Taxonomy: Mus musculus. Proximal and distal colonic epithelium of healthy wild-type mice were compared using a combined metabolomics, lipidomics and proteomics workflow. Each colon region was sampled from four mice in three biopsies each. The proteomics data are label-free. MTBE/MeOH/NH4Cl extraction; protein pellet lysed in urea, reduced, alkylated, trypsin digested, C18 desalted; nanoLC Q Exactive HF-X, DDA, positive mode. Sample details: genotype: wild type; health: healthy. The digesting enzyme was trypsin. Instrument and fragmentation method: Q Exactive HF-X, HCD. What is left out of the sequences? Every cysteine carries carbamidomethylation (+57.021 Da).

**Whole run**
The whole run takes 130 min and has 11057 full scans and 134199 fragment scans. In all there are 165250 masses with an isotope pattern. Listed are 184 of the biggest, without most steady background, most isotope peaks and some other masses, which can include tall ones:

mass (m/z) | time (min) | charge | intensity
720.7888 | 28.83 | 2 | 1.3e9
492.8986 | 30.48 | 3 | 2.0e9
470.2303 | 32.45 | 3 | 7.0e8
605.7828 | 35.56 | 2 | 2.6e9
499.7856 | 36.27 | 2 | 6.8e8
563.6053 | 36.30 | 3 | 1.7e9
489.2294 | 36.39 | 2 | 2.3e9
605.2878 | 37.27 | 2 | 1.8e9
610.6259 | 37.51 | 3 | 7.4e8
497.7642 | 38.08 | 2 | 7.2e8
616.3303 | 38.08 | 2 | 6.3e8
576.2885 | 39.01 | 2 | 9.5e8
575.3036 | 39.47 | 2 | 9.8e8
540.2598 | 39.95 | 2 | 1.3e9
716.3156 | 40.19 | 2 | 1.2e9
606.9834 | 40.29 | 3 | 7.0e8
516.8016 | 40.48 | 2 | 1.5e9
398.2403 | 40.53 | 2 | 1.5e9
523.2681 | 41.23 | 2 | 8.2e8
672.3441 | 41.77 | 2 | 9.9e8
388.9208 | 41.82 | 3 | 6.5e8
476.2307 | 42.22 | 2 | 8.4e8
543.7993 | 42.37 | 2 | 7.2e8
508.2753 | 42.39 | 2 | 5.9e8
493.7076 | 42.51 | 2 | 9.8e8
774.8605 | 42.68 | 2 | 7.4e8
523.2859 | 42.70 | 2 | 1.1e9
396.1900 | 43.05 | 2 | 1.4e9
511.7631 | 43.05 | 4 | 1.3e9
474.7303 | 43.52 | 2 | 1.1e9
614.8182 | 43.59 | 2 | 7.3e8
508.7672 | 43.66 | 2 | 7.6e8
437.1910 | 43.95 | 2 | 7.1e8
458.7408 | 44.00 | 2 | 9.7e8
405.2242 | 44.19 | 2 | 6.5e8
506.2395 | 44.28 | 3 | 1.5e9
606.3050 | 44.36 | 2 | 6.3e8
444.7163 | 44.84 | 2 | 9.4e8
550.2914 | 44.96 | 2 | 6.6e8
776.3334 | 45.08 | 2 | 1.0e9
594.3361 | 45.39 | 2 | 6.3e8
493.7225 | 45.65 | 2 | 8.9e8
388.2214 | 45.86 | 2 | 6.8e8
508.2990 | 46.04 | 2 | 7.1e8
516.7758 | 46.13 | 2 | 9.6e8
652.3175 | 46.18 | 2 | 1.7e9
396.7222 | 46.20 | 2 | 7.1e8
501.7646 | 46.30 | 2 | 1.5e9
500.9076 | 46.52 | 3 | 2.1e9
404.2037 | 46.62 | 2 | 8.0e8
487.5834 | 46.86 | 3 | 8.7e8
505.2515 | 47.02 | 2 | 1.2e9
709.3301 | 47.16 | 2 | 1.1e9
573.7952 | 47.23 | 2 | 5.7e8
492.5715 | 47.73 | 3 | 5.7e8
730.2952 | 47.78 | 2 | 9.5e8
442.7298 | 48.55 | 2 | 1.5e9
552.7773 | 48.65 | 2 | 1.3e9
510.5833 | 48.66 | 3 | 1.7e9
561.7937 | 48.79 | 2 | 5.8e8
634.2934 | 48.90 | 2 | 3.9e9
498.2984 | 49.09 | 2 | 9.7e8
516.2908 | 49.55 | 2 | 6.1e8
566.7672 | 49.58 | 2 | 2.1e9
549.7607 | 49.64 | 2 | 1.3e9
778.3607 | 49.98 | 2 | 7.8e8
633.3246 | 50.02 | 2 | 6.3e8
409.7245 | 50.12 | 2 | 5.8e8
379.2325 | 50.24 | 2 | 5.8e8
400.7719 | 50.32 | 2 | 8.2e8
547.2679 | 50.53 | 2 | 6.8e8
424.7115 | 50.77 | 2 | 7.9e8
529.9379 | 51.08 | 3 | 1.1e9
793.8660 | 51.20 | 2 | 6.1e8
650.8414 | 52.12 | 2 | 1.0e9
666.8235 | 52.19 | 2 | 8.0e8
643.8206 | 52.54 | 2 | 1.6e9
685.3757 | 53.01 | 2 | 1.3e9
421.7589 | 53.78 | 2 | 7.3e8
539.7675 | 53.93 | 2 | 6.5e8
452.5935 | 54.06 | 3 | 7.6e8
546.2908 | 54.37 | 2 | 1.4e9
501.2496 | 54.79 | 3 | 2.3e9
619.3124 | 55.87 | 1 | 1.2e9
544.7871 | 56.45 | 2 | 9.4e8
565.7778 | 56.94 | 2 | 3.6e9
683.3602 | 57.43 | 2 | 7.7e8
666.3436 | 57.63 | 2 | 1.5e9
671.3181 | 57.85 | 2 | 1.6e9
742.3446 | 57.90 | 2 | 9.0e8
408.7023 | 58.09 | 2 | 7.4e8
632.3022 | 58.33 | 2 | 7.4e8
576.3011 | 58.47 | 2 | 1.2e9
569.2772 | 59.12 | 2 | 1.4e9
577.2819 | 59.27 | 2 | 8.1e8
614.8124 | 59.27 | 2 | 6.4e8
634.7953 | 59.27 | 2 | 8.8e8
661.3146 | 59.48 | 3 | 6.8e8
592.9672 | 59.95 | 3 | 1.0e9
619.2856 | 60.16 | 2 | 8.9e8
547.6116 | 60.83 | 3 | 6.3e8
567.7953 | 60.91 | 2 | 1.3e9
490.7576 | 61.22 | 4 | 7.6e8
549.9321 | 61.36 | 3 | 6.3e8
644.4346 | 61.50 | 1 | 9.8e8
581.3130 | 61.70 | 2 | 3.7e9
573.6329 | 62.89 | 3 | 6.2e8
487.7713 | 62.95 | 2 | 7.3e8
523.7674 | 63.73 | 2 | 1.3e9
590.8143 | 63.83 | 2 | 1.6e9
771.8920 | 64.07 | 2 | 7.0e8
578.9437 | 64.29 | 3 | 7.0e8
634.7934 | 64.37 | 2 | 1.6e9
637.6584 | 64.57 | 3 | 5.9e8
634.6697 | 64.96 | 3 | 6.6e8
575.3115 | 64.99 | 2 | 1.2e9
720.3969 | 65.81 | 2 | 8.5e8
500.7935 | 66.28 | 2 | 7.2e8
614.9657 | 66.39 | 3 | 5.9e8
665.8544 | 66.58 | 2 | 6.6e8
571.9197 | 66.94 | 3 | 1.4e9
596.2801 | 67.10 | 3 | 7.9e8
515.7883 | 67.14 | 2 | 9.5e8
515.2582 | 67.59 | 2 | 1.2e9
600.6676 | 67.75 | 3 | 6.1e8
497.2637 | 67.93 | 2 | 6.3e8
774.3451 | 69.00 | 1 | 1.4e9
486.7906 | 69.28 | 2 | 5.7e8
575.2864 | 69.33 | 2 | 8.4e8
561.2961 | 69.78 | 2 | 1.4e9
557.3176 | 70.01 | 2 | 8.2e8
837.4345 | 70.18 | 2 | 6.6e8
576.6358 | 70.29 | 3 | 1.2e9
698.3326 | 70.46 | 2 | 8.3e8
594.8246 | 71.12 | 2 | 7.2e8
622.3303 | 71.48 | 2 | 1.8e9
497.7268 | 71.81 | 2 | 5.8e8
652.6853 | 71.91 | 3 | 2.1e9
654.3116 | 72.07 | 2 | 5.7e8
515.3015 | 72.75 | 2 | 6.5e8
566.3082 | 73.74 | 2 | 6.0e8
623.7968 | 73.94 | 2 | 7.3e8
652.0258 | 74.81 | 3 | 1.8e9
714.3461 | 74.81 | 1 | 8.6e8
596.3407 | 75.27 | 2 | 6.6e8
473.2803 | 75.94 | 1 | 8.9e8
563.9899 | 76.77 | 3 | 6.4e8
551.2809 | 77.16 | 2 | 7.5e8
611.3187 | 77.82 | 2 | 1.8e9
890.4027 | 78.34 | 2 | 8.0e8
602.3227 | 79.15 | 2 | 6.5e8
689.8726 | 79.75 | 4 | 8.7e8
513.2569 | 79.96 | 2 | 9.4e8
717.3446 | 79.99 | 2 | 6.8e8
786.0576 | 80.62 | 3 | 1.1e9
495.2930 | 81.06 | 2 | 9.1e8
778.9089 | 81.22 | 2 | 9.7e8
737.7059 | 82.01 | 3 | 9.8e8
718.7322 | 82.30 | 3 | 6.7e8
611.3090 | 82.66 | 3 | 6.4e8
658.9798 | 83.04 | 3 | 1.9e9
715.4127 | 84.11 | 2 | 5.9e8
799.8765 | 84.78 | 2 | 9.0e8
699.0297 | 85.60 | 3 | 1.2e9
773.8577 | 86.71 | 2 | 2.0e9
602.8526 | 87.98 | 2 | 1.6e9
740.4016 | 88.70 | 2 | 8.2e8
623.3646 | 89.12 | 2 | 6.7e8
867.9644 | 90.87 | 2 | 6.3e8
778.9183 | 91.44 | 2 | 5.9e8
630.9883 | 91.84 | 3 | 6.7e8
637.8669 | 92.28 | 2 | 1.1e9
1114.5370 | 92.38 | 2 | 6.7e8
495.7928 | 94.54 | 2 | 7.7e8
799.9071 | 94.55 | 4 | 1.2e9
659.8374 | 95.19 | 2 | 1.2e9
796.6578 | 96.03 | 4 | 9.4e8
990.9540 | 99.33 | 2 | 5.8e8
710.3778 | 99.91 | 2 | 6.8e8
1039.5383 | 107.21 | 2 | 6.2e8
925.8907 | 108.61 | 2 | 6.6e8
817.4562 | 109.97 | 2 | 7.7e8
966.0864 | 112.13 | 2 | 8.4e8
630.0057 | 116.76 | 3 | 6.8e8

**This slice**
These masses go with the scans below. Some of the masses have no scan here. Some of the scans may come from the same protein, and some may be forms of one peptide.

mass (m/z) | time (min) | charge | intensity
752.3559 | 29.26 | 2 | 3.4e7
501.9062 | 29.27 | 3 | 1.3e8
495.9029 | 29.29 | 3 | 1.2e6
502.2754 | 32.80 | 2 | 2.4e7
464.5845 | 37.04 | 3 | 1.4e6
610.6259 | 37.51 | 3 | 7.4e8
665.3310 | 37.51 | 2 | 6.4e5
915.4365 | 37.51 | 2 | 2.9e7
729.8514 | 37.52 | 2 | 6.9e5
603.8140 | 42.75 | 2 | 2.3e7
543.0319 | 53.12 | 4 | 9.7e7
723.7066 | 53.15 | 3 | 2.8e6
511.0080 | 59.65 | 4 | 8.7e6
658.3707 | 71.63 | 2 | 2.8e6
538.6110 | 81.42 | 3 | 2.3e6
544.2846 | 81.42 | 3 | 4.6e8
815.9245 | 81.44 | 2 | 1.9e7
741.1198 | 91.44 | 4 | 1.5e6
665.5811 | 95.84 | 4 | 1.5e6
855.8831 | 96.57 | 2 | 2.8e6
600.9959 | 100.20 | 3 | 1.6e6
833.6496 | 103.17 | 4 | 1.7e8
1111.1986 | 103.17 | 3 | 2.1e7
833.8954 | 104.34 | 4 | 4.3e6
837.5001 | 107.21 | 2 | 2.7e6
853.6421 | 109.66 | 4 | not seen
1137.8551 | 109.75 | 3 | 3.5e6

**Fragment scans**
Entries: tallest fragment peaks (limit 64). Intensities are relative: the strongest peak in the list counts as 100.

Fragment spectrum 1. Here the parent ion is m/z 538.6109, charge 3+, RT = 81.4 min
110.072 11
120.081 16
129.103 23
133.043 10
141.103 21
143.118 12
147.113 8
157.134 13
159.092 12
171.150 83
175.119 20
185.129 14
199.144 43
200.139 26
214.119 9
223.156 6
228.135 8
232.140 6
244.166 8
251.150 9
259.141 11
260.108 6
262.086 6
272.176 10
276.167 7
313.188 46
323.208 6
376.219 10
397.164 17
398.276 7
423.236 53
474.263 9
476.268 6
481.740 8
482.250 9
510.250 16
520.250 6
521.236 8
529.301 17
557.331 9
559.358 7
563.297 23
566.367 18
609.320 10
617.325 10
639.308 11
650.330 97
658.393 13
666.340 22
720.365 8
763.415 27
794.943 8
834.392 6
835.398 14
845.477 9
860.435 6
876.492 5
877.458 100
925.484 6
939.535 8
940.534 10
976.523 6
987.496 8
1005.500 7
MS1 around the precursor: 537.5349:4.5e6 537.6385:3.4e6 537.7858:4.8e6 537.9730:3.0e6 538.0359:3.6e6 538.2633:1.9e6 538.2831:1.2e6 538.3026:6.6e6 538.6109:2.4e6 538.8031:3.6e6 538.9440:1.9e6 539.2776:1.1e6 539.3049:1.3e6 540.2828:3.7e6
Identified fragments: imm H (110.07) | imm F (120.08) | imm C(cam) (133.04) | y1 (175.12) | y2-NH3 (259.14) | b2 (260.11) | y2 (276.17) | b3 (397.16) | y3 (423.24) | b4 (510.25) | y4-H2O (520.25) | y4-NH3 (521.24) | b5 (609.32) | y5 (639.31) | b6 (666.34) | y7 (835.40) | y9-H2O (987.50) | y9 (1005.50)
Putative peptide: VCHLVGIN[Ammonia-loss]VTDFTR
Estimated probability: 70%
Other candidates: something unlisted (prob. 30%)

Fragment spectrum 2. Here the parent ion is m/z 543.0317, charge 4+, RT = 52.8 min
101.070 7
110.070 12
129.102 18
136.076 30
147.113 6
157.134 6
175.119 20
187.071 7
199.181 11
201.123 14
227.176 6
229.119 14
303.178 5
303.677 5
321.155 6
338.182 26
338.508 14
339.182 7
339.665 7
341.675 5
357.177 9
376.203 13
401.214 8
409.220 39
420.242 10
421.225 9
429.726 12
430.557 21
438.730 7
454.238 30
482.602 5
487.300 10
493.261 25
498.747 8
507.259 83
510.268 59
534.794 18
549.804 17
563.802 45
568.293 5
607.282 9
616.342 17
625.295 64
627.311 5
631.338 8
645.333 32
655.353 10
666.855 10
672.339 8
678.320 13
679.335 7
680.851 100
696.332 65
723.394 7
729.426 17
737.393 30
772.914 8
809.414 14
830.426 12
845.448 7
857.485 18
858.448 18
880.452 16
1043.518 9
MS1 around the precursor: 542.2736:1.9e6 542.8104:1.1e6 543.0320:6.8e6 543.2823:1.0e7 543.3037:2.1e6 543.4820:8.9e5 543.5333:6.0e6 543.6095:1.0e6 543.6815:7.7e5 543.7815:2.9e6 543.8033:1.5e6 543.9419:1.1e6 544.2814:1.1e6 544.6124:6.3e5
Identified fragments: imm H (110.07) | imm Y (136.08) | y1 (175.12) | internal-AD (187.07) | y2-NH3 (321.16) | y2 (338.18) | b8+++ (338.51) | y6-H2O++ (339.67) | b5++ (341.68) | b9+++ (376.20) | y3 (409.22) | b7-H2O++ (429.73) | b10+++ (430.56) | b7++ (438.73) | b11+++ (454.24) | b8-NH3++ (498.75) | b8++ (507.26) | y4 (510.27) | b9++ (563.80) | y5-H2O (607.28) | y5 (625.30) | b10++ (645.33) | b11-NH3++ (672.34) | y6-H2O (678.32) | b11++ (680.85) | y6 (696.33) | b12++ (737.39) | b13++ (772.91) | y7 (809.41) | b14++ (830.43) | b7-H2O (858.45) | y8 (880.45) | y9 (1043.52)
Putative peptide: KRHEMPPHIYAIADTAYR
Estimated probability: 99%

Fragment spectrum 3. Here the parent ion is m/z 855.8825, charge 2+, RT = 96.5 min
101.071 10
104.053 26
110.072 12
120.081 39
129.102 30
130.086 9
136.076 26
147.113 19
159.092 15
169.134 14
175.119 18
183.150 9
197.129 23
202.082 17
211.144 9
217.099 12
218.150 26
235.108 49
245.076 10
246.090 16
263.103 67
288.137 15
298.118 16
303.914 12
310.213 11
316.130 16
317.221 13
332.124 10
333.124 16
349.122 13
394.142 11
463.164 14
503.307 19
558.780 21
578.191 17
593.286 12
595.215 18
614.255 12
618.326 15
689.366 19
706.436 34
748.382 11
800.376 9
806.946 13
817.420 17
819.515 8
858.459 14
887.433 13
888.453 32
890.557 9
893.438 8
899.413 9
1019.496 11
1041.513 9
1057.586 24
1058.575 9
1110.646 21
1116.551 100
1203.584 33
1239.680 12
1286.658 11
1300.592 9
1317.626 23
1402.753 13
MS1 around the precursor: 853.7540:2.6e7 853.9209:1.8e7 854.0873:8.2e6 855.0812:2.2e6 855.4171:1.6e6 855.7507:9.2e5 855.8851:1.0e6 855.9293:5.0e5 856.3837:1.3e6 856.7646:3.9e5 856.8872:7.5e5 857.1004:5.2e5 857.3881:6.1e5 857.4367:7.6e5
Identified fragments: imm Q (101.07) | imm M (104.05) | imm F (120.08) | y1-H2O (129.10) | y1-NH3 (130.09) | y1 (147.11) | imm W (159.09) | internal-NS (202.08) | y2 (218.15) | a2 (235.11) | internal-MN (246.09) | b2 (263.10) | internal-SPM (316.13) | y3 (317.22) | internal-MNS (333.12) | b3 (394.14) | y10++ (558.78) | b5-NH3 (578.19) | y11-H2O++ (593.29) | b5 (595.22) | y5 (618.33) | y6 (689.37) | y7 (817.42) | y8 (888.45) | y9 (1019.50) | y10 (1116.55) | y11 (1203.58) | y12-NH3 (1300.59) | y12 (1317.63)
Putative peptide: N[Deamidated]FMNSPMAQADWVAK
Estimated probability: 98%

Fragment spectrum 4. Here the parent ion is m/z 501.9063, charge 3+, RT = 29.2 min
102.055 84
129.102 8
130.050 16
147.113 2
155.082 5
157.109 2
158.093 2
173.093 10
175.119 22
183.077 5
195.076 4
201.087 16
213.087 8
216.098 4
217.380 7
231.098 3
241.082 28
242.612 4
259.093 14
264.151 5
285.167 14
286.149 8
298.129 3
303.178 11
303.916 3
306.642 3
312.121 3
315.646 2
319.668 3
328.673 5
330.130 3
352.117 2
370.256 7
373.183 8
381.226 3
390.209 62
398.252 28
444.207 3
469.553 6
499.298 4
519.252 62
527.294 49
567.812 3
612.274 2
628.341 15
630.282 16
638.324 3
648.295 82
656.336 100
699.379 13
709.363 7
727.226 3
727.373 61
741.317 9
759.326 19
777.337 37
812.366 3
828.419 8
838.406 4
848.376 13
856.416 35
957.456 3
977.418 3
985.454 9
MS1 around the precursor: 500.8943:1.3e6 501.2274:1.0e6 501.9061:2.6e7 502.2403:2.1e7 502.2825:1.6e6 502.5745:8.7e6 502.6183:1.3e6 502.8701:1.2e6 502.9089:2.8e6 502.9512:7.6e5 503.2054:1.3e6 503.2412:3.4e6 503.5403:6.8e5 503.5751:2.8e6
Identified fragments: imm E (102.06) | y1-H2O (157.11) | y1-NH3 (158.09) | internal-EA-CO (173.09) | y1 (175.12) | internal-EA-H2O (183.08) | internal-EA (201.09) | internal-SQ (216.10) | internal-EE-CO (231.10) | internal-EE-H2O (241.08) | internal-EE (259.09) | b4++ (264.15) | b2 (285.17) | y2-NH3 (286.15) | y2 (303.18) | internal-EEA-H2O (312.12) | y5-H2O++ (315.65) | b5-H2O++ (319.67) | b5++ (328.67) | internal-EEA (330.13) | a3 (370.26) | y3-NH3 (373.18) | b3-NH3 (381.23) | y3 (390.21) | b3 (398.25) | a4 (499.30) | y4 (519.25) | b4 (527.29) | a5 (628.34) | y5-H2O (630.28) | b5-H2O (638.32) | y5 (648.30) | b5 (656.34) | a6 (699.38) | b6-H2O (709.36) | b6 (727.37) | y6-H2O (759.33) | y6 (777.34) | a7 (828.42) | b7-H2O (838.41) | y7 (848.38) | b7 (856.42) | y8 (977.42) | b8 (985.45)
Putative peptide: RQLEEAEEESQR
Estimated probability: 99%

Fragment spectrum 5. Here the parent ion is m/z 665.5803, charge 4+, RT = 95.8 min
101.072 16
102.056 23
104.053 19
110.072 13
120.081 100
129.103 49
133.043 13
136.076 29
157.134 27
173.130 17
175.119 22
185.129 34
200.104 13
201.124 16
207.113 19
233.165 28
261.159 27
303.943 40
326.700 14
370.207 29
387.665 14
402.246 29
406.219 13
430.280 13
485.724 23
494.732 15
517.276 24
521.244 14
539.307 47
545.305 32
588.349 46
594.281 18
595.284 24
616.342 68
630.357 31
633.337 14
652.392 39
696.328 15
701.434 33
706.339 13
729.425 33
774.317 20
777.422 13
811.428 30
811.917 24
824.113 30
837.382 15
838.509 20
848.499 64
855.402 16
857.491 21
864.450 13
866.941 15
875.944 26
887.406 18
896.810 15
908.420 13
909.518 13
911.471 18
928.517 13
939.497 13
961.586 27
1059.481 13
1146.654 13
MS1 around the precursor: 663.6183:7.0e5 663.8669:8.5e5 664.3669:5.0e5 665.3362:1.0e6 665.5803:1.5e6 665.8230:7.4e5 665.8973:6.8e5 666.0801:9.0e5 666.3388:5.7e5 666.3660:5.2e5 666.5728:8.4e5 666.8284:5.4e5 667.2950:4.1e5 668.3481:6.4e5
Identified fragments: imm E (102.06) | imm M (104.05) | imm H (110.07) | imm F (120.08) | imm C(cam) (133.04) | y1 (175.12) | a2 (207.11) | y5++ (326.70) | y3 (402.25) | y4 (539.31) | y5 (652.39) | y12-NH3++ (696.33) | b6 (706.34) | y14++ (811.92) | b7 (837.38) | b8 (908.42) | y8 (909.52)
Putative peptide: FSKVEDMAELTCLN[Ammonia-loss]EASVLHNLR
Estimated probability: 35%
Other candidates: something unlisted (prob. 65%)

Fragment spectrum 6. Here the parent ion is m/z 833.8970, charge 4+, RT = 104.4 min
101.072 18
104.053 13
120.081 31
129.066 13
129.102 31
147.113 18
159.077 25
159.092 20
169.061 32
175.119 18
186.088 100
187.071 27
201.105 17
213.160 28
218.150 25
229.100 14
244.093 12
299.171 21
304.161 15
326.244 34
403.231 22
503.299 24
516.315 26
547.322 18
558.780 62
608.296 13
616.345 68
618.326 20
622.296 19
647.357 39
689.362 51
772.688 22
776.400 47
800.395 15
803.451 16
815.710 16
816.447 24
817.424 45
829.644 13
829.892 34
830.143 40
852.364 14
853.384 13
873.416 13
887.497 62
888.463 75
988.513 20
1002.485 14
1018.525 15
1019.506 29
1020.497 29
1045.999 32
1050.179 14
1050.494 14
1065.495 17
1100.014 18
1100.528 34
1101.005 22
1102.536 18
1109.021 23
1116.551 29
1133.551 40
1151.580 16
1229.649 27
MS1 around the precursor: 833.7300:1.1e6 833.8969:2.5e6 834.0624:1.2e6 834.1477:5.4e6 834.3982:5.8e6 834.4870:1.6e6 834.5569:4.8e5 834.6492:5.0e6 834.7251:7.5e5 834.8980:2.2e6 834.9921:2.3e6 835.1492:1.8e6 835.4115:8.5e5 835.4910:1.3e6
Relative to scan 3, the neutral mass is about 1621.81 Da heavier. The peaks in common include scan 3's y2, y5, y6, y7, y8, y9, y10 and y10++.
Identified fragments: imm Q (101.07) | imm M (104.05) | imm F (120.08) | y1-H2O (129.10) | y1 (147.11) | internal-AD-CO (159.08) | imm W (159.09) | b2-NH3 (169.06) | b2 (186.09) | internal-AD (187.07) | internal-PM-CO (201.11) | y2 (218.15) | internal-PM (229.10) | b3 (299.17) | y4 (503.30) | y10++ (558.78) | y5 (618.33) | y6 (689.36) | y7-NH3 (800.40) | b21+++ (815.71) | y7 (817.42) | p-NH3++++ (829.64) | p-NH3++++ iso1 (829.89) | p-NH3++++ iso2 (830.14) | y8 (888.46) | y9 (1019.51) | b18++ (1065.50) | b19-H2O++ (1100.01) | b19++ (1109.02) | y10 (1116.55) | b10 (1133.55)
Putative peptide: GQLSDDEKFLFVDKN[Deamidated]FMNSPMAQADWVAK
Estimated probability: 50%
Other candidates: GQLSDDEKFLFVDKNFMN[Deamidated]SPMAQADWVAK (prob. 30%); something unlisted (prob. 20%)

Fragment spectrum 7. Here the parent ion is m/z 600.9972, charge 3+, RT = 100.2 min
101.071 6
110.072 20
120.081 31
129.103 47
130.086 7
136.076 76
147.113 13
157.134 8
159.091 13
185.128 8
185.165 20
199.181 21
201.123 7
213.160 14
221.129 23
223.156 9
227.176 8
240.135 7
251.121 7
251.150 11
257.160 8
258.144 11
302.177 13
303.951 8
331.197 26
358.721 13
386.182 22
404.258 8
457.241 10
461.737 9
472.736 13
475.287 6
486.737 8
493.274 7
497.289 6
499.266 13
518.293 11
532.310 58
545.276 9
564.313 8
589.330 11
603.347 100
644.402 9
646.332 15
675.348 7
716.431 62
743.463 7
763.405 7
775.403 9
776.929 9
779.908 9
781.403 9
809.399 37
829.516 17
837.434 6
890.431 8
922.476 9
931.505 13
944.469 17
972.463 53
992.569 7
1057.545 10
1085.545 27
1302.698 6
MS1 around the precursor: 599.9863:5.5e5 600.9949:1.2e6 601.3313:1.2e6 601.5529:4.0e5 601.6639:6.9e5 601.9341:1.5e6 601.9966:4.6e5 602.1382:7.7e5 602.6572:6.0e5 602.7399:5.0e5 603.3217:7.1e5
Identified fragments: imm H (110.07) | imm F (120.08) | y1-H2O (129.10) | y1-NH3 (130.09) | imm Y (136.08) | y1 (147.11) | internal-LA-CO (157.13) | internal-LA (185.13) | internal-LL-CO (199.18) | a2 (221.13) | internal-HI-CO (223.16) | internal-LL (227.18) | internal-HI (251.15) | internal-GAK (257.16) | y2-H2O (258.14) | y6++ (302.18) | y7++ (358.72) | b3 (386.18) | y4 (475.29) | b7++ (486.74) | b4 (499.27) | y13+++ (518.29) | y5 (532.31) | y6 (603.35) | b5 (646.33) | y7 (716.43) | y13++ (776.93) | a6 (781.40) | b6 (809.40) | y8 (829.52) | a7 (944.47) | b7 (972.46) | y9 (992.57) | a8 (1057.55) | b8 (1085.55) | y11 (1302.70)
Putative peptide: TFHIFYYLLAGAKEK
Estimated probability: 99%

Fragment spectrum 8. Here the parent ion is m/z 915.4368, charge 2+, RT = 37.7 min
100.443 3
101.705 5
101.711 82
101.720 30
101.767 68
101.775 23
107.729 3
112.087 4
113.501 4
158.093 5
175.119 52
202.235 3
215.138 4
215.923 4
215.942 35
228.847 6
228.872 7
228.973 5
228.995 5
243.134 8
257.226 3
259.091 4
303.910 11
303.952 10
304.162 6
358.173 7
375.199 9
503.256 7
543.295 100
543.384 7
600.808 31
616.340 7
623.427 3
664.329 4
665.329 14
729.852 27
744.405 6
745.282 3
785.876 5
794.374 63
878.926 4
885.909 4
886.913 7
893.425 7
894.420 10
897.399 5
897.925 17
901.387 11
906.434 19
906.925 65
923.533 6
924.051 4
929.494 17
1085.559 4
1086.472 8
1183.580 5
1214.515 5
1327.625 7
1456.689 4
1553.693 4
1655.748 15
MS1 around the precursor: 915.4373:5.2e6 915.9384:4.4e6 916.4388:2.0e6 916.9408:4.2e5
Identified fragments: imm R-NH3 (112.09) | y1-NH3 (158.09) | y1 (175.12) | a2 (215.14) | b2 (243.13) | internal-EE (259.09) | y2 (304.16) | y3-NH3 (358.17) | y3 (375.20) | y4 (503.26) | y9++ (543.30) | y10++ (600.81) | y5 (616.34) | y11++ (665.33) | y12++ (729.85) | y6 (744.41) | b6 (745.28) | y13++ (794.37) | b7 (901.39) | p-H2O++ (906.43) | p-NH3++ (906.93) | b9 (1086.47) | y10-NH3 (1183.58) | b10 (1214.52) | b11 (1327.63) | b14 (1655.75)
Putative peptide: LEEEEDRGQQLQAER
Estimated probability: 99%

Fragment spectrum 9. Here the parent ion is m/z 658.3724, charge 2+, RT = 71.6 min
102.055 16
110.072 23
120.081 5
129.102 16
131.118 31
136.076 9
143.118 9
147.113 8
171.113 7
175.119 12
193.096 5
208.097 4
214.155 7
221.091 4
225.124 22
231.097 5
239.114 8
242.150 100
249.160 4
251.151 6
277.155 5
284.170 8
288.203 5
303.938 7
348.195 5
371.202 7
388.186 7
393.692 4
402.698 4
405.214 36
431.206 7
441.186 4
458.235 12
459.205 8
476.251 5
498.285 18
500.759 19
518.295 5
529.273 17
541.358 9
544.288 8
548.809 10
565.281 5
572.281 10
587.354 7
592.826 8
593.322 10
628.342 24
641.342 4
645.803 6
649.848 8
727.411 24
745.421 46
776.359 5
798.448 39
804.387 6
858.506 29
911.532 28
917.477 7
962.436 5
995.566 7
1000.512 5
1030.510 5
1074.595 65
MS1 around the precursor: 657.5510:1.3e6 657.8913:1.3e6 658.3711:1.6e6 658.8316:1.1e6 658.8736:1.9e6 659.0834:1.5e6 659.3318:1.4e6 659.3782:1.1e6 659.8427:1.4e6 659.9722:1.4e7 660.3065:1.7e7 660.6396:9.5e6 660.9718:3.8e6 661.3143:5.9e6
Identified fragments: imm H (110.07) | y1-H2O (129.10) | imm Y (136.08) | internal-AV-CO (143.12) | y1 (147.11) | internal-AV (171.11) | a2 (214.16) | b2-NH3 (225.12) | b2 (242.15) | internal-YL-CO (249.16) | internal-YL (277.16) | y2 (284.17) | internal-YLA (348.20) | y3 (371.20) | b3-NH3 (388.19) | b3 (405.21) | y4 (458.24) | internal-QYLA (476.25) | b4 (518.30) | y5 (529.27) | y11-H2O++ (592.83) | y11-NH3++ (593.32) | y6 (628.34) | y7 (727.41) | y8 (798.45) | b8 (858.51) | y9 (911.53) | y10 (1074.60)
Putative peptide: IQYLAVVASSHK
Estimated probability: 99%

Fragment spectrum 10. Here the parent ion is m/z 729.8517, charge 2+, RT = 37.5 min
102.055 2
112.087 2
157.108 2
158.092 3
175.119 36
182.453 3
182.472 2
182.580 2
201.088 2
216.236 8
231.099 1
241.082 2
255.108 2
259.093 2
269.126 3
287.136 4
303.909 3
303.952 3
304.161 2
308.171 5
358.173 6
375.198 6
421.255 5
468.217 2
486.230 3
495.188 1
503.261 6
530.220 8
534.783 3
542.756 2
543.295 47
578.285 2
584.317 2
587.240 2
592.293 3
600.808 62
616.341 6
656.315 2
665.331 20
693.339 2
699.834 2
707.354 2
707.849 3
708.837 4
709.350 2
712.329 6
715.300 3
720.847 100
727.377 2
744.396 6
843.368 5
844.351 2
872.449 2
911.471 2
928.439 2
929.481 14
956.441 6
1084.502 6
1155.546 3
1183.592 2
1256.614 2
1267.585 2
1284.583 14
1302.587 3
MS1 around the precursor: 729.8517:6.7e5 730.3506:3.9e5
Compared with scan 8, the neutral mass is about 371.17 Da lighter. The two peak together, so the shorter may have broken off the longer in the ion source. Shared peaks include scan 8's y2, y3, y4, y5, y6, y9++, y10++ and y11++. Shifted by that mass: scan 8's b7 to 530.22 (b4 here), b9 to 715.30 (b6 here), b11 to 956.44 (b8 here), b14 to 1284.58 (b11 here).
Identified fragments: a1 (102.06) | imm R-NH3 (112.09) | y1-H2O (157.11) | y1-NH3 (158.09) | y1 (175.12) | internal-AE (201.09) | a2 (231.10) | b2-H2O (241.08) | b2 (259.09) | y2-NH3 (287.14) | y2 (304.16) | y3-NH3 (358.17) | y3 (375.20) | y4-NH3 (486.23) | y4 (503.26) | b4 (530.22) | y9-NH3++ (534.78) | b9++ (542.76) | y9++ (543.30) | b5 (587.24) | y10-NH3++ (592.29) | y10++ (600.81) | y5 (616.34) | y11-H2O++ (656.32) | y11++ (665.33) | b6 (715.30) | p-H2O++ (720.85) | y6-NH3 (727.38) | y6 (744.40) | b7 (843.37) | y7 (872.45) | y8-H2O (911.47) | y8 (929.48) | b8 (956.44) | b9 (1084.50) | b10 (1155.55) | y10-NH3 (1183.59) | b11 (1284.58)
Putative peptide: EEDRGQQLQAER
Estimated probability: 99%

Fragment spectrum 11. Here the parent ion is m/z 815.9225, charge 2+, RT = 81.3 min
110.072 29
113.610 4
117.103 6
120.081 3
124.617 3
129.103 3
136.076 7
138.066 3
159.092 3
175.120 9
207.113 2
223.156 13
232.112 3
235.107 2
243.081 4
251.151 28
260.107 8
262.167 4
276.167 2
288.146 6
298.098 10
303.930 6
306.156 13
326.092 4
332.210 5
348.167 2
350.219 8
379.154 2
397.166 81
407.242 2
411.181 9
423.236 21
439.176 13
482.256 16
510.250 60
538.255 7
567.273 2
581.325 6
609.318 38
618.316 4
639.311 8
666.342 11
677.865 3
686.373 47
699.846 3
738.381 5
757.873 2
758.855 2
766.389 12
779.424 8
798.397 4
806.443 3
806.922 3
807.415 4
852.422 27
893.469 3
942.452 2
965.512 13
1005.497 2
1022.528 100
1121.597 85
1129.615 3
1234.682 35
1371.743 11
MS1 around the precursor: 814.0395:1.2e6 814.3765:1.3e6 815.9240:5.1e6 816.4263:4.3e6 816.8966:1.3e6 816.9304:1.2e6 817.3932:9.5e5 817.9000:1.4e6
Identified fragments: imm H (110.07) | imm F (120.08) | y1 (175.12) | internal-HL-CO (223.16) | a2 (232.11) | internal-HL (251.15) | b2 (260.11) | y2 (276.17) | internal-CH (298.10) | internal-HLV (350.22) | b3-H2O (379.15) | b3 (397.17) | internal-HLVG (407.24) | internal-CHL (411.18) | y3 (423.24) | a4 (482.26) | b4 (510.25) | a5 (581.33) | b5 (609.32) | y5 (639.31) | b6 (666.34) | y12-NH3++ (677.87) | y12++ (686.37) | y6 (738.38) | y13-NH3++ (757.87) | y13++ (766.39) | b7 (779.42) | p-H2O++ (806.92) | p-NH3++ (807.42) | y7 (852.42) | b8 (893.47) | y8 (965.51) | y9-NH3 (1005.50) | y9 (1022.53) | y10 (1121.60) | y11 (1234.68) | y12 (1371.74)
Putative peptide: VCHLVGINVTDFTR
Estimated probability: 99%

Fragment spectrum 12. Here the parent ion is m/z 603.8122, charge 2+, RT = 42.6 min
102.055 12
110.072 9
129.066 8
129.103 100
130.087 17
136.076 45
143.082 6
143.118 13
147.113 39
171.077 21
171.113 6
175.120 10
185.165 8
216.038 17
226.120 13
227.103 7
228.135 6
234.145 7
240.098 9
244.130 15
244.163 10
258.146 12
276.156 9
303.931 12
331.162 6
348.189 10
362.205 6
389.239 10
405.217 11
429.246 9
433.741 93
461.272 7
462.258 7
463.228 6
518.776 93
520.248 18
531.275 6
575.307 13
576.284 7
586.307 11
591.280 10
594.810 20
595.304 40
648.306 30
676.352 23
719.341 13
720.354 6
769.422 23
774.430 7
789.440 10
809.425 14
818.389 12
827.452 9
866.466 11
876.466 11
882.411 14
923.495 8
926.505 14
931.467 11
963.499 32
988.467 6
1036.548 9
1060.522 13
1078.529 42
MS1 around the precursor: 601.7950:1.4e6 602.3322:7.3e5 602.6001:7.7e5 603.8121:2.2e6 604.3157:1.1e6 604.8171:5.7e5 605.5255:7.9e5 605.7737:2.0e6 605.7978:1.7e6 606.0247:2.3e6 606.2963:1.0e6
Identified fragments: imm E (102.06) | y1-H2O (129.10) | y1-NH3 (130.09) | y1 (147.11) | b2-H2O (226.12) | b2-NH3 (227.10) | b2 (244.13) | y2-H2O (258.15) | y2 (276.16) | b3 (331.16) | y3 (389.24) | b5 (531.28) | y5 (575.31) | p-H2O++ (594.81) | p-NH3++ (595.30) | y6 (676.35) | y7 (789.44) | b8 (818.39) | y8 (876.47) | b9 (931.47) | y9 (963.50) | b10 (1060.52) | y10 (1078.53)
Putative peptide: KDSSITGELEK
Estimated probability: 99%

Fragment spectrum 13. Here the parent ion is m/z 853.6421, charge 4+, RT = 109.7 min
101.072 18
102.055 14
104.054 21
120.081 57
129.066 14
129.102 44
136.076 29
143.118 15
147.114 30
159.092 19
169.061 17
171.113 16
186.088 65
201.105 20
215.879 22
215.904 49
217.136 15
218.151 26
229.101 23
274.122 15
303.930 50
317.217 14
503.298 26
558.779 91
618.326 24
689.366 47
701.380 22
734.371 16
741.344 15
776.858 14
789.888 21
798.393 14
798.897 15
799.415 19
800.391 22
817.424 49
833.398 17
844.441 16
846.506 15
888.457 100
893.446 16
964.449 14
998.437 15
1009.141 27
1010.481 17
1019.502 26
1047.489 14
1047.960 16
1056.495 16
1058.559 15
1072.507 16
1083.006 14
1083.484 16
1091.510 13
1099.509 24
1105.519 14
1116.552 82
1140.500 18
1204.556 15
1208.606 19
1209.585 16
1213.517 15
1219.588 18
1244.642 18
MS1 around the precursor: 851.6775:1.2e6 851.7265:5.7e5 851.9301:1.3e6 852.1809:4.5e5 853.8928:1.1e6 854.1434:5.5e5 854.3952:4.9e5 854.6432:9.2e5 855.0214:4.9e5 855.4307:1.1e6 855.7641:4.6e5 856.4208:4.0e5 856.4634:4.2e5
Against scan 3, the neutral mass is about 1700.79 Da heavier. The peaks in common include that scan's y3, y5, y6, y7, y8, y9, y10 and y10++.
Identified fragments: imm Q (101.07) | imm E (102.06) | imm M (104.05) | imm F (120.08) | y1-H2O (129.10) | internal-VA-CO (143.12) | y1 (147.11) | imm W (159.09) | b2-NH3 (169.06) | internal-VA (171.11) | b2 (186.09) | internal-PM-CO (201.11) | y2 (218.15) | internal-PM (229.10) | y3 (317.22) | y4 (503.30) | y10++ (558.78) | y5 (618.33) | y6 (689.37) | y7-H2O (799.42) | y7-NH3 (800.39) | y7 (817.42) | y8 (888.46) | y9 (1019.50) | b17++ (1047.96) | y19-NH3++ (1091.51) | y10 (1116.55) | b10 (1213.52)
Putative peptide: GQLS[Phospho]DDEKFLFVDKNFMNSPMAQADWVAK
Estimated probability: 80%
Other candidates: something unlisted (prob. 20%)

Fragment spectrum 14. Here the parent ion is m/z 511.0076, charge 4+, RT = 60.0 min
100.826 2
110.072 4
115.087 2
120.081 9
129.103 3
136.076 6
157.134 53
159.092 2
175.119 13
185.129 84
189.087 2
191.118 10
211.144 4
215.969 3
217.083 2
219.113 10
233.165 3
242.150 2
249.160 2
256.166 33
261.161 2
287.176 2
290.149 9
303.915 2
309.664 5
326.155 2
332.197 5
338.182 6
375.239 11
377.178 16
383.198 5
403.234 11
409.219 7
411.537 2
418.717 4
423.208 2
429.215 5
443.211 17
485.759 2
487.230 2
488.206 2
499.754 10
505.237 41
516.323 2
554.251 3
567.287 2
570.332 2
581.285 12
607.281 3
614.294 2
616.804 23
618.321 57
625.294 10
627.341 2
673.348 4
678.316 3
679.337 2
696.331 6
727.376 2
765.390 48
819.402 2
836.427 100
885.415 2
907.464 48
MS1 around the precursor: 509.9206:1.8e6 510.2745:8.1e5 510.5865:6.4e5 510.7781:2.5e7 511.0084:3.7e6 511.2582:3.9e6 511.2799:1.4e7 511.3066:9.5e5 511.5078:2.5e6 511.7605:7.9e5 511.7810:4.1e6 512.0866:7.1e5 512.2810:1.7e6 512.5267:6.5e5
Compared with scan 2, the neutral mass is about 128.10 Da lighter. Shared peaks include scan 2's y1, y2, y3, y5 and y6. Shifted by that mass, divided by the ion's charge: that scan's b8++ to 443.21 (b7++ here), b9++ to 499.75 (b8++ here), b10++ to 581.29 (b9++ here), b11++ to 616.80 (b10++ here), b11+++ to 411.54 (b10+++ here).
Identified fragments: imm H (110.07) | imm Y (136.08) | y1 (175.12) | b5++ (326.16) | y2 (338.18) | y3 (409.22) | b10+++ (411.54) | b3 (423.21) | b7++ (443.21) | b8++ (499.75) | b4 (554.25) | b9++ (581.29) | y5-H2O (607.28) | b10++ (616.80) | y5 (625.29) | b11++ (673.35) | y6-H2O (678.32) | y6 (696.33) | b7 (885.42)
Putative peptide: RHEMPPHIYAIADTAYR
Estimated probability: 99%

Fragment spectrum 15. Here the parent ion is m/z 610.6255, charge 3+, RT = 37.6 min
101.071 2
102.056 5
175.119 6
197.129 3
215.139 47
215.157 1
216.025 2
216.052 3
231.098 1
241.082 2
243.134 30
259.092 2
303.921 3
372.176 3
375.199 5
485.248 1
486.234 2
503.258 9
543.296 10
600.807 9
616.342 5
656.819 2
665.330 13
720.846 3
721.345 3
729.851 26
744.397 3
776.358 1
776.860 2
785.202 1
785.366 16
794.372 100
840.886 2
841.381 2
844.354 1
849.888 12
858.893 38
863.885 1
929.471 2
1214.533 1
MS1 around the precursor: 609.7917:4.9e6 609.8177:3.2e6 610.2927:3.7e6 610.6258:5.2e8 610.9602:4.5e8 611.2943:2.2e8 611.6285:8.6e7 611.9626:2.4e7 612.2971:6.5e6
The same neutral mass as scan 8, in a different charge state and at about the same time. Shared peaks include scan 8's y4, y5, y6, y9++, y10++, y11++, y12++ and y13++.
Identified fragments: imm Q (101.07) | imm E (102.06) | y1 (175.12) | a2 (215.14) | internal-EE-CO (231.10) | internal-EE-H2O (241.08) | b2 (243.13) | internal-EE (259.09) | b3 (372.18) | y3 (375.20) | y4-H2O (485.25) | y4-NH3 (486.23) | y4 (503.26) | y9++ (543.30) | y10++ (600.81) | y5 (616.34) | y11-NH3++ (656.82) | y11++ (665.33) | y12-H2O++ (720.85) | y12-NH3++ (721.35) | y12++ (729.85) | y6 (744.40) | y13-H2O++ (785.37) | y13++ (794.37) | y14-H2O++ (849.89) | y14++ (858.89) | b10 (1214.53)
Putative peptide: LEEEEDRGQQLQAER
Estimated probability: 99%

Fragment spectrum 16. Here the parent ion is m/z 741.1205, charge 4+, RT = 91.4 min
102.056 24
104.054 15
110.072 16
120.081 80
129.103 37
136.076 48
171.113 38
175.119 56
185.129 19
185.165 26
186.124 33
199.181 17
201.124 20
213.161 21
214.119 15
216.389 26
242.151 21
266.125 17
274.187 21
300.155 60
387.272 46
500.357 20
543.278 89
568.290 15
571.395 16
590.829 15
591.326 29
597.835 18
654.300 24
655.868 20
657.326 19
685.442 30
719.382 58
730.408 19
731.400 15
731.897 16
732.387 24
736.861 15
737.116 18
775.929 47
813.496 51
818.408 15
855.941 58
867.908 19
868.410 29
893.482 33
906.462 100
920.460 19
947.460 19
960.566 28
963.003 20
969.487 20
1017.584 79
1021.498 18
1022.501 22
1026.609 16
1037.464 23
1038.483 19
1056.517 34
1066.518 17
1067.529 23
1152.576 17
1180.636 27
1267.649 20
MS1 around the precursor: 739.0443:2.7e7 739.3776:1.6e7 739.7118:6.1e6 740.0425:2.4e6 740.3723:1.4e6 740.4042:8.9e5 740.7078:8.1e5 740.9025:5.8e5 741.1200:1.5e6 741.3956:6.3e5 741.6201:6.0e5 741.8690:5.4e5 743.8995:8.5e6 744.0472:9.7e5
Identified fragments: imm E (102.06) | imm M (104.05) | imm H (110.07) | imm F (120.08) | y1 (175.12) | y10++ (597.84) | y12++ (719.38) | p-NH3++++ (736.86) | p-NH3++++ iso1 (737.12) | y13++ (775.93) | y14++ (855.94) | y15++ (906.46) | y16++ (963.00) | b9 (1037.46)
Putative peptide: FSKVEDMAELTCLNEASVLHNLRER
Estimated probability: 90%
Probably co-isolated: LGEYGFQNAILVR/2 at m/z 740.40, with b2 (171.11) | y2 (274.19) | b3 (300.16) | y3 (387.27) | y4 (500.36) | y5 (571.40) | y7 (813.50) | y8 (960.57) | y9 (1017.58)

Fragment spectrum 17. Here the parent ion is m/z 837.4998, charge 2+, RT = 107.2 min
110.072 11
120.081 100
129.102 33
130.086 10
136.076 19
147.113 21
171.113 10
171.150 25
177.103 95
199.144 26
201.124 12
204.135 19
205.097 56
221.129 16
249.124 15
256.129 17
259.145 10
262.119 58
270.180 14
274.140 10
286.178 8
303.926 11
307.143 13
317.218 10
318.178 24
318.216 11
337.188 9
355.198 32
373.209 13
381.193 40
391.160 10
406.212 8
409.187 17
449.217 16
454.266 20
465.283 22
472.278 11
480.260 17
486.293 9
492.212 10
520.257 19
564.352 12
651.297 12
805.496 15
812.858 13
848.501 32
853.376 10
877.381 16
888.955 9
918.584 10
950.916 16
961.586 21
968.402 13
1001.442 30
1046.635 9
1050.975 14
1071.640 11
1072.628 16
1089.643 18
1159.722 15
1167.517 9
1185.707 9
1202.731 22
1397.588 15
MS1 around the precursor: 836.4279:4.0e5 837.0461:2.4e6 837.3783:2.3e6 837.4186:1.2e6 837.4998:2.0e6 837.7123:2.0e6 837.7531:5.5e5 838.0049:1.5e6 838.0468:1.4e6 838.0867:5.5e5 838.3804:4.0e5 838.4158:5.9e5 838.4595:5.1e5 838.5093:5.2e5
Identified fragments: imm F (120.08) | y1-H2O (129.10) | y1-NH3 (130.09) | y1 (147.11) | a2 (171.15) | b2 (199.14) | internal-VSS-H2O (256.13) | internal-VSS (274.14) | b3 (286.18) | y2 (318.22) | b4-H2O (355.20) | b4 (373.21) | b5-H2O (454.27) | y3 (465.28) | b5 (472.28) | y4 (564.35) | y7 (848.50) | y8 (961.59) | y9-NH3 (1072.63) | y9 (1089.64) | y10-NH3 (1185.71) | y10 (1202.73)
Putative peptide: VVSSVLQLGNIVFK[Carbamyl]K
Estimated probability: 90%

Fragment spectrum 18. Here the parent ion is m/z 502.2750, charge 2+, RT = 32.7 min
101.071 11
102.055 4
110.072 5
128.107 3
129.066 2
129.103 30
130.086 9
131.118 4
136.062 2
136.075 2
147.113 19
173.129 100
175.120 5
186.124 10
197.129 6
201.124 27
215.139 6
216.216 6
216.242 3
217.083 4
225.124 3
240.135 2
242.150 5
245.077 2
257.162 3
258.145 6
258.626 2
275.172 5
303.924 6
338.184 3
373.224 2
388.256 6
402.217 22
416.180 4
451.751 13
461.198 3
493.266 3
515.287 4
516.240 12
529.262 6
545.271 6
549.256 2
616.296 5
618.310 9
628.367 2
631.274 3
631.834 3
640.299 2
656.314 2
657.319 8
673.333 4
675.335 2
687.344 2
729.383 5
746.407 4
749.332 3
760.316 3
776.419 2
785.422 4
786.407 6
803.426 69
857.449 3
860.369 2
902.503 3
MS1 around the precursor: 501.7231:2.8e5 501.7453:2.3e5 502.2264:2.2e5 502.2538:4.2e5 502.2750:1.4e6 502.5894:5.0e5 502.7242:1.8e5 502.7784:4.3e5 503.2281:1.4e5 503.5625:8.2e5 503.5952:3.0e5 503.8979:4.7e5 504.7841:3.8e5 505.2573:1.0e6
Identified fragments: imm Q (101.07) | y1-H2O (129.10) | y1-NH3 (130.09) | y1 (147.11) | a2 (173.13) | internal-GK (186.12) | b2 (201.12) | b3-H2O (240.14) | internal-IQ (242.15) | y2-H2O (257.16) | b3 (258.15) | y2 (275.17) | y3 (388.26) | y7++ (402.22) | internal-GKDD (416.18) | y8++ (451.75) | p-H2O++ (493.27) | b6 (616.30) | y5 (618.31) | b7 (729.38) | y6 (746.41) | y7-H2O (785.42) | y7-NH3 (786.41) | y7 (803.43) | y8 (902.50)
Putative peptide: TVGKDDIQK
Estimated probability: 99%

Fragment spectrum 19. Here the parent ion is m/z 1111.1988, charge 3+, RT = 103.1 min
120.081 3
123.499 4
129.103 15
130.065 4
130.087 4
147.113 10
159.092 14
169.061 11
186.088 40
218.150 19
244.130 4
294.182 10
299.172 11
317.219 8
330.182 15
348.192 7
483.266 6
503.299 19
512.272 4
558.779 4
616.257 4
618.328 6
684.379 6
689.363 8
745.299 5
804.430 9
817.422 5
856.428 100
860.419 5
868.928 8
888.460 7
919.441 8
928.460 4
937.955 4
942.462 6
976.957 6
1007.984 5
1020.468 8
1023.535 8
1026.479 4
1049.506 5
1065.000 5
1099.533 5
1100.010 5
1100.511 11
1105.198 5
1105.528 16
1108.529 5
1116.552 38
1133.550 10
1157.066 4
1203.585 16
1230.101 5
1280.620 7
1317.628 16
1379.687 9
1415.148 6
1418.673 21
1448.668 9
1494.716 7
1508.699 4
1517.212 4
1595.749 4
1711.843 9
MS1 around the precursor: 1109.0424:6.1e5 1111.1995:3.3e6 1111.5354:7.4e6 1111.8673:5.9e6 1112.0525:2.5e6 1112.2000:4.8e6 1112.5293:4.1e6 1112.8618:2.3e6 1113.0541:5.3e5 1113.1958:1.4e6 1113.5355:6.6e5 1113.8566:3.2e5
Against scan 3, this peptide measures about 1620.82 Da heavier. Shared peaks include scan 3's y5, y6, y7, y8, y10, y10++, y11 and y12.
Identified fragments: imm F (120.08) | y1-H2O (129.10) | y1-NH3 (130.09) | y1 (147.11) | imm W (159.09) | b2-NH3 (169.06) | b2 (186.09) | y2 (218.15) | internal-DK (244.13) | b3 (299.17) | y3 (317.22) | y4 (503.30) | y10++ (558.78) | b6 (616.26) | y5 (618.33) | y6 (689.36) | b7 (745.30) | y7 (817.42) | b15-NH3++ (860.42) | b15++ (868.93) | y8 (888.46) | y16++ (919.44) | b16++ (942.46) | y17++ (976.96) | b17++ (1007.98) | b9 (1020.47) | y27+++ (1049.51) | b18++ (1065.00) | y10-NH3 (1099.53) | p-H2O+++ (1105.20) | p-NH3+++ (1105.53) | b19++ (1108.53) | y10 (1116.55) | b10 (1133.55) | y11 (1203.59) | y21++ (1230.10) | b11 (1280.62) | y12 (1317.63) | b12 (1379.69) | b25++ (1415.15) | y13 (1448.67) | b13 (1494.72) | y26-NH3++ (1508.70) | y26++ (1517.21) | y14 (1595.75)
Putative peptide: GQLSDDEKFLFVDKNFMNSPMAQADWVAK
Estimated probability: 99%
Probably co-isolated: FSLYPPVPGQESSLQWAGMK/2 at m/z 1111.55, with b3 (348.19) | b7 (804.43) | y13 (1418.67) | y16 (1711.84)

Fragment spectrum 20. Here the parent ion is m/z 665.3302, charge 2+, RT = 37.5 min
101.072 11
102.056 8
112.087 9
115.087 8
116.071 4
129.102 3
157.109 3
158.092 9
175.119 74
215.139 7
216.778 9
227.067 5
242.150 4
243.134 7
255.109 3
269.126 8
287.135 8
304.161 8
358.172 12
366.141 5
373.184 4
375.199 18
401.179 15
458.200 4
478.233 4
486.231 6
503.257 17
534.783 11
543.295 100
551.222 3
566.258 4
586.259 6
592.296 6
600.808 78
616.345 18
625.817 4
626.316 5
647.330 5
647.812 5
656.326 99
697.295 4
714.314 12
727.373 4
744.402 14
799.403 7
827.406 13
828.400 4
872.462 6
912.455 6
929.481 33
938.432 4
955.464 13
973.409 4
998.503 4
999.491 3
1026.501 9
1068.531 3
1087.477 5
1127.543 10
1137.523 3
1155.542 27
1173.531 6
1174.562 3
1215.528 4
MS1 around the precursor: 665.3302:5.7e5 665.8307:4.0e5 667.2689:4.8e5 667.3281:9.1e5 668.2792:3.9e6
Relative to scan 10, the neutral mass is about 129.04 Da lighter. The two peak together, so the shorter may have broken off the longer in the ion source. Shared peaks include scan 10's y3, y4, y5, y6, y7, y8, y9++ and y10++. Moved by the same mass: that scan's b4 to 401.18 (b3 here), b5 to 458.20 (b4 here), b6 to 586.26 (b5 here), b7 to 714.31 (b6 here), b8 to 827.41 (b7 here).
Identified fragments: imm Q (101.07) | a1 (102.06) | imm R-NH3 (112.09) | y1-H2O (157.11) | y1-NH3 (158.09) | y1 (175.12) | b2-H2O (227.07) | internal-QL (242.15) | y2-NH3 (287.14) | y2 (304.16) | y3-NH3 (358.17) | a3 (373.18) | y3 (375.20) | b3 (401.18) | b4 (458.20) | b8++ (478.23) | y4-NH3 (486.23) | y4 (503.26) | y9-NH3++ (534.78) | y9++ (543.30) | b5 (586.26) | y10-NH3++ (592.30) | y10++ (600.81) | y5 (616.35) | p-H2O++ (656.33) | b6-NH3 (697.30) | b6 (714.31) | y6-NH3 (727.37) | y6 (744.40) | a7 (799.40) | b7 (827.41) | y7 (872.46) | y8-NH3 (912.46) | y8 (929.48) | b8-NH3 (938.43) | b8 (955.46) | a9 (998.50) | b9 (1026.50) | a10 (1127.54) | b10-H2O (1137.52) | b10 (1155.54)
Putative peptide: EDRGQQLQAER
Estimated probability: 99%

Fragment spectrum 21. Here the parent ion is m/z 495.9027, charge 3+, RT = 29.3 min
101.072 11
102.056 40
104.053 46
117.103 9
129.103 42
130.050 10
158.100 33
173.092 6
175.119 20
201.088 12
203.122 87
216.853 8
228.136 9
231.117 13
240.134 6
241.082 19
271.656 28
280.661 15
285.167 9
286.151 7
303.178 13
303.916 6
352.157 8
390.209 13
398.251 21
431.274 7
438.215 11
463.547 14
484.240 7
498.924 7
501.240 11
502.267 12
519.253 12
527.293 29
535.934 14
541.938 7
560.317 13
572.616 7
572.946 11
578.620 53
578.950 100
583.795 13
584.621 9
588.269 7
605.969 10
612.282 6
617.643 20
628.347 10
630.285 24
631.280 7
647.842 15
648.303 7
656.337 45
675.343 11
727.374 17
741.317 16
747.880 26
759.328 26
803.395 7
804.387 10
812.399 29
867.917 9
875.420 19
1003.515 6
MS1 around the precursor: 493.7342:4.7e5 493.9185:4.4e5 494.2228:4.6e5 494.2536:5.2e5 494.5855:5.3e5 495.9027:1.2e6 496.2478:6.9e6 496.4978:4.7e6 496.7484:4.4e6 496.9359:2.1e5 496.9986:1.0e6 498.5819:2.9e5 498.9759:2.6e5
Relative to scan 4, this peptide measures about 18.01 Da lighter. The peaks in common include that scan's b3, b4, b5, b6, y1, y2, y3 and y4. Shifted by that mass: scan 4's y5 to 630.29, y6 to 759.33.
Identified fragments: imm Q (101.07) | imm E (102.06) | y1 (175.12) | b2 (285.17) | y2-NH3 (286.15) | y2 (303.18) | y3 (390.21) | b3 (398.25) | y4-H2O (501.24) | y4 (519.25) | b4 (527.29) | y5 (630.29) | b5 (656.34) | b6 (727.37) | y6-H2O (741.32) | y6 (759.33)
Putative peptide: RQLEEAEE[Dehydrated]ESQR
Estimated probability: 60%
Other candidates: RQLEEAE[Dehydrated]EESQR (prob. 25%); something unlisted (prob. 15%)

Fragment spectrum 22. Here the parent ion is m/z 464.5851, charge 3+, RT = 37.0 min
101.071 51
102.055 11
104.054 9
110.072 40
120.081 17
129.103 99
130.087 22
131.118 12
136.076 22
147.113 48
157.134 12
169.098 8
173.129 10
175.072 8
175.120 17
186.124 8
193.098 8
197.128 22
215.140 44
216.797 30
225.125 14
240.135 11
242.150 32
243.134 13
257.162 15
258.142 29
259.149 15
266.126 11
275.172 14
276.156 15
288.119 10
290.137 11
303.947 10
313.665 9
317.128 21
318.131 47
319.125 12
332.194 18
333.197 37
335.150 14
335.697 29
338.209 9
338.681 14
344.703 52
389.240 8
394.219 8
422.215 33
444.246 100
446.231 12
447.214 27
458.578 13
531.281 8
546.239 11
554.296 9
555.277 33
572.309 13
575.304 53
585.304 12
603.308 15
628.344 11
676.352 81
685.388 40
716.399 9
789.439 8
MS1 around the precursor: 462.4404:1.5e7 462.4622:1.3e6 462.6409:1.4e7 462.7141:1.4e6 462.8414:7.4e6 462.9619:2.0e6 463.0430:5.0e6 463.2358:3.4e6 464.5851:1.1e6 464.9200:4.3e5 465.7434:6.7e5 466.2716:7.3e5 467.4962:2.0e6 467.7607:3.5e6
Against scan 12, the neutral mass is about 185.12 Da heavier. Shared peaks include that scan's y1, y2, y3, y5, y6 and y7. Moved by the same mass: that scan's b5 to 716.40 (b7 here).
Identified fragments: imm E (102.06) | y1-H2O (129.10) | y1-NH3 (130.09) | y1 (147.11) | b2-NH3 (169.10) | b2 (186.12) | y2 (276.16) | internal-TGE (288.12) | y6++ (338.68) | y3 (389.24) | p-H2O+++ (458.58) | y5 (575.30) | b6-H2O (585.30) | b6 (603.31) | y6 (676.35) | b7 (716.40) | y7 (789.44)
Putative peptide: GKKDSSITGELEK
Estimated probability: 99%

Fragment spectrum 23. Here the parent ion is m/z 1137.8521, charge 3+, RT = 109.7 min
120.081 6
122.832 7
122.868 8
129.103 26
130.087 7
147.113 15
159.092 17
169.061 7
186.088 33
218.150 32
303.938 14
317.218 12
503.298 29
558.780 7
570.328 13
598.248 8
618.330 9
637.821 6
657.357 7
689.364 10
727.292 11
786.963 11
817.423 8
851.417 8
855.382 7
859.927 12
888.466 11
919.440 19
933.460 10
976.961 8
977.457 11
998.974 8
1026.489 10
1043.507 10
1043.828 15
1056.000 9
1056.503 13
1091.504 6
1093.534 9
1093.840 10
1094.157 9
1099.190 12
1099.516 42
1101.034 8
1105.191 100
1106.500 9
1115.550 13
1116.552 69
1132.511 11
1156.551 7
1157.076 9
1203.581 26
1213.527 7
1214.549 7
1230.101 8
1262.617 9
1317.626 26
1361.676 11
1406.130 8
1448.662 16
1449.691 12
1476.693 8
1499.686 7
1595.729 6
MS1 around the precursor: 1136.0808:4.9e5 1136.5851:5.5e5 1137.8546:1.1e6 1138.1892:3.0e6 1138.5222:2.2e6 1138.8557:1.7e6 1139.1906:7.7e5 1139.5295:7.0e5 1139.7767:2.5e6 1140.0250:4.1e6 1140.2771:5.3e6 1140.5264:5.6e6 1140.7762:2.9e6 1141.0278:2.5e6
Against scan 19, the neutral mass is about 79.96 Da heavier. Shared peaks include scan 19's y10++, y11, y12, y13, y14, y16++, y17++ and y21++.
Identified fragments: imm F (120.08) | y1-H2O (129.10) | y1-NH3 (130.09) | y1 (147.11) | imm W (159.09) | b2-NH3 (169.06) | b2 (186.09) | y2 (218.15) | y3 (317.22) | y4 (503.30) | y10++ (558.78) | b6-H3PO4 (598.25) | y5 (618.33) | y6 (689.36) | b7-H3PO4 (727.29) | y7 (817.42) | b15-H3PO4++ (859.93) | y8 (888.47) | y16++ (919.44) | b16-H3PO4++ (933.46) | y17++ (976.96) | y17++ iso1 (977.46) | b17-H3PO4++ (998.97) | y18++ (1026.49) | b18-H3PO4++ (1056.00) | b18-H3PO4++ iso1 (1056.50) | y19-NH3++ (1091.50) | y10-NH3 (1099.52) | p-H3PO4+++ (1105.19) | y10 (1116.55) | y11 (1203.58) | y21++ (1230.10) | b11-H3PO4 (1262.62) | y12 (1317.63) | b12-H3PO4 (1361.68) | y13 (1448.66) | b13-H3PO4 (1476.69) | y14 (1595.73)
Putative peptide: GQLS[Phospho]DDEKFLFVDKNFMNSPMAQADWVAK
Estimated probability: 95%

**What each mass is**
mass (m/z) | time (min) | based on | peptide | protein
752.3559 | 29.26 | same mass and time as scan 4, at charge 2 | RQLEEAEEESQR | a variant or close relative of Myh11
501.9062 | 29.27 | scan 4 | RQLEEAEEESQR | a variant or close relative of Myh11
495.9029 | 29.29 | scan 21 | RQLEEAEE[Dehydrated]ESQR (site uncertain) | a variant or close relative of Myh11
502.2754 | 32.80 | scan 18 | TVGKDDIQK | Myh11
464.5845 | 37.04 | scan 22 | GKKDSSITGELEK | Myh11
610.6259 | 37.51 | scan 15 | LEEEEDRGQQLQAER | a variant or close relative of Myh11
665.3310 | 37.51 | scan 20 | EDRGQQLQAER | a variant or close relative of Myh11
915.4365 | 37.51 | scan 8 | LEEEEDRGQQLQAER | a variant or close relative of Myh11
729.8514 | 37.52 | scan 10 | EEDRGQQLQAER | a variant or close relative of Myh11
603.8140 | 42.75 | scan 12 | KDSSITGELEK | Myh11
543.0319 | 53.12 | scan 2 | KRHEMPPHIYAIADTAYR | Myh11
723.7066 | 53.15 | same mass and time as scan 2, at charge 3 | KRHEMPPHIYAIADTAYR | Myh11
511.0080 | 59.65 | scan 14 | RHEMPPHIYAIADTAYR | Myh11
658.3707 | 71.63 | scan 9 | IQYLAVVASSHK | Myh11
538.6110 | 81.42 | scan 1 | VCHLVGIN[Ammonia-loss]VTDFTR (uncertain) | Myh11, if the peptide is right
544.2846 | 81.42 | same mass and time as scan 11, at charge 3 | VCHLVGINVTDFTR | Myh11
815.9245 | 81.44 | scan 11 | VCHLVGINVTDFTR | Myh11
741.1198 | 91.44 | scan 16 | FSKVEDMAELTCLNEASVLHNLRER | Myh11
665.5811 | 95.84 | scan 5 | FSKVEDMAELTCLN[Ammonia-loss]EASVLHNLR (only a guess) | Myh11, if the peptide is right
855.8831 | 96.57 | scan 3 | N[Deamidated]FMNSPMAQADWVAK | Myh11
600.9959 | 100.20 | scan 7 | TFHIFYYLLAGAKEK | Myh11
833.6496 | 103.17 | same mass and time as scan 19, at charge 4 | GQLSDDEKFLFVDKNFMNSPMAQADWVAK | Myh11
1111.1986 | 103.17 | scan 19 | GQLSDDEKFLFVDKNFMNSPMAQADWVAK | Myh11
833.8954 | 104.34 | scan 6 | GQLSDDEKFLFVDKN[Deamidated]FMNSPMAQADWVAK (site uncertain) | Myh11
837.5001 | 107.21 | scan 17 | VVSSVLQLGNIVFK[Carbamyl]K | Myh11
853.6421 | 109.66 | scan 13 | GQLS[Phospho]DDEKFLFVDKNFMNSPMAQADWVAK (uncertain) | Myh11, if the peptide is right
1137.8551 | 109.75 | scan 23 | GQLS[Phospho]DDEKFLFVDKNFMNSPMAQADWVAK | Myh11

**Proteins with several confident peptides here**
- Scans 2, 3, 4, 6, 7, 8, 9, 10, 11, 12, 14, 15, 16, 17, 18, 19, 20, 21, 22 and 23: 16 peptides of Myosin-11 (Myh11, O08638) or of its close relatives. Scans 1, 5 and 13 may belong here too.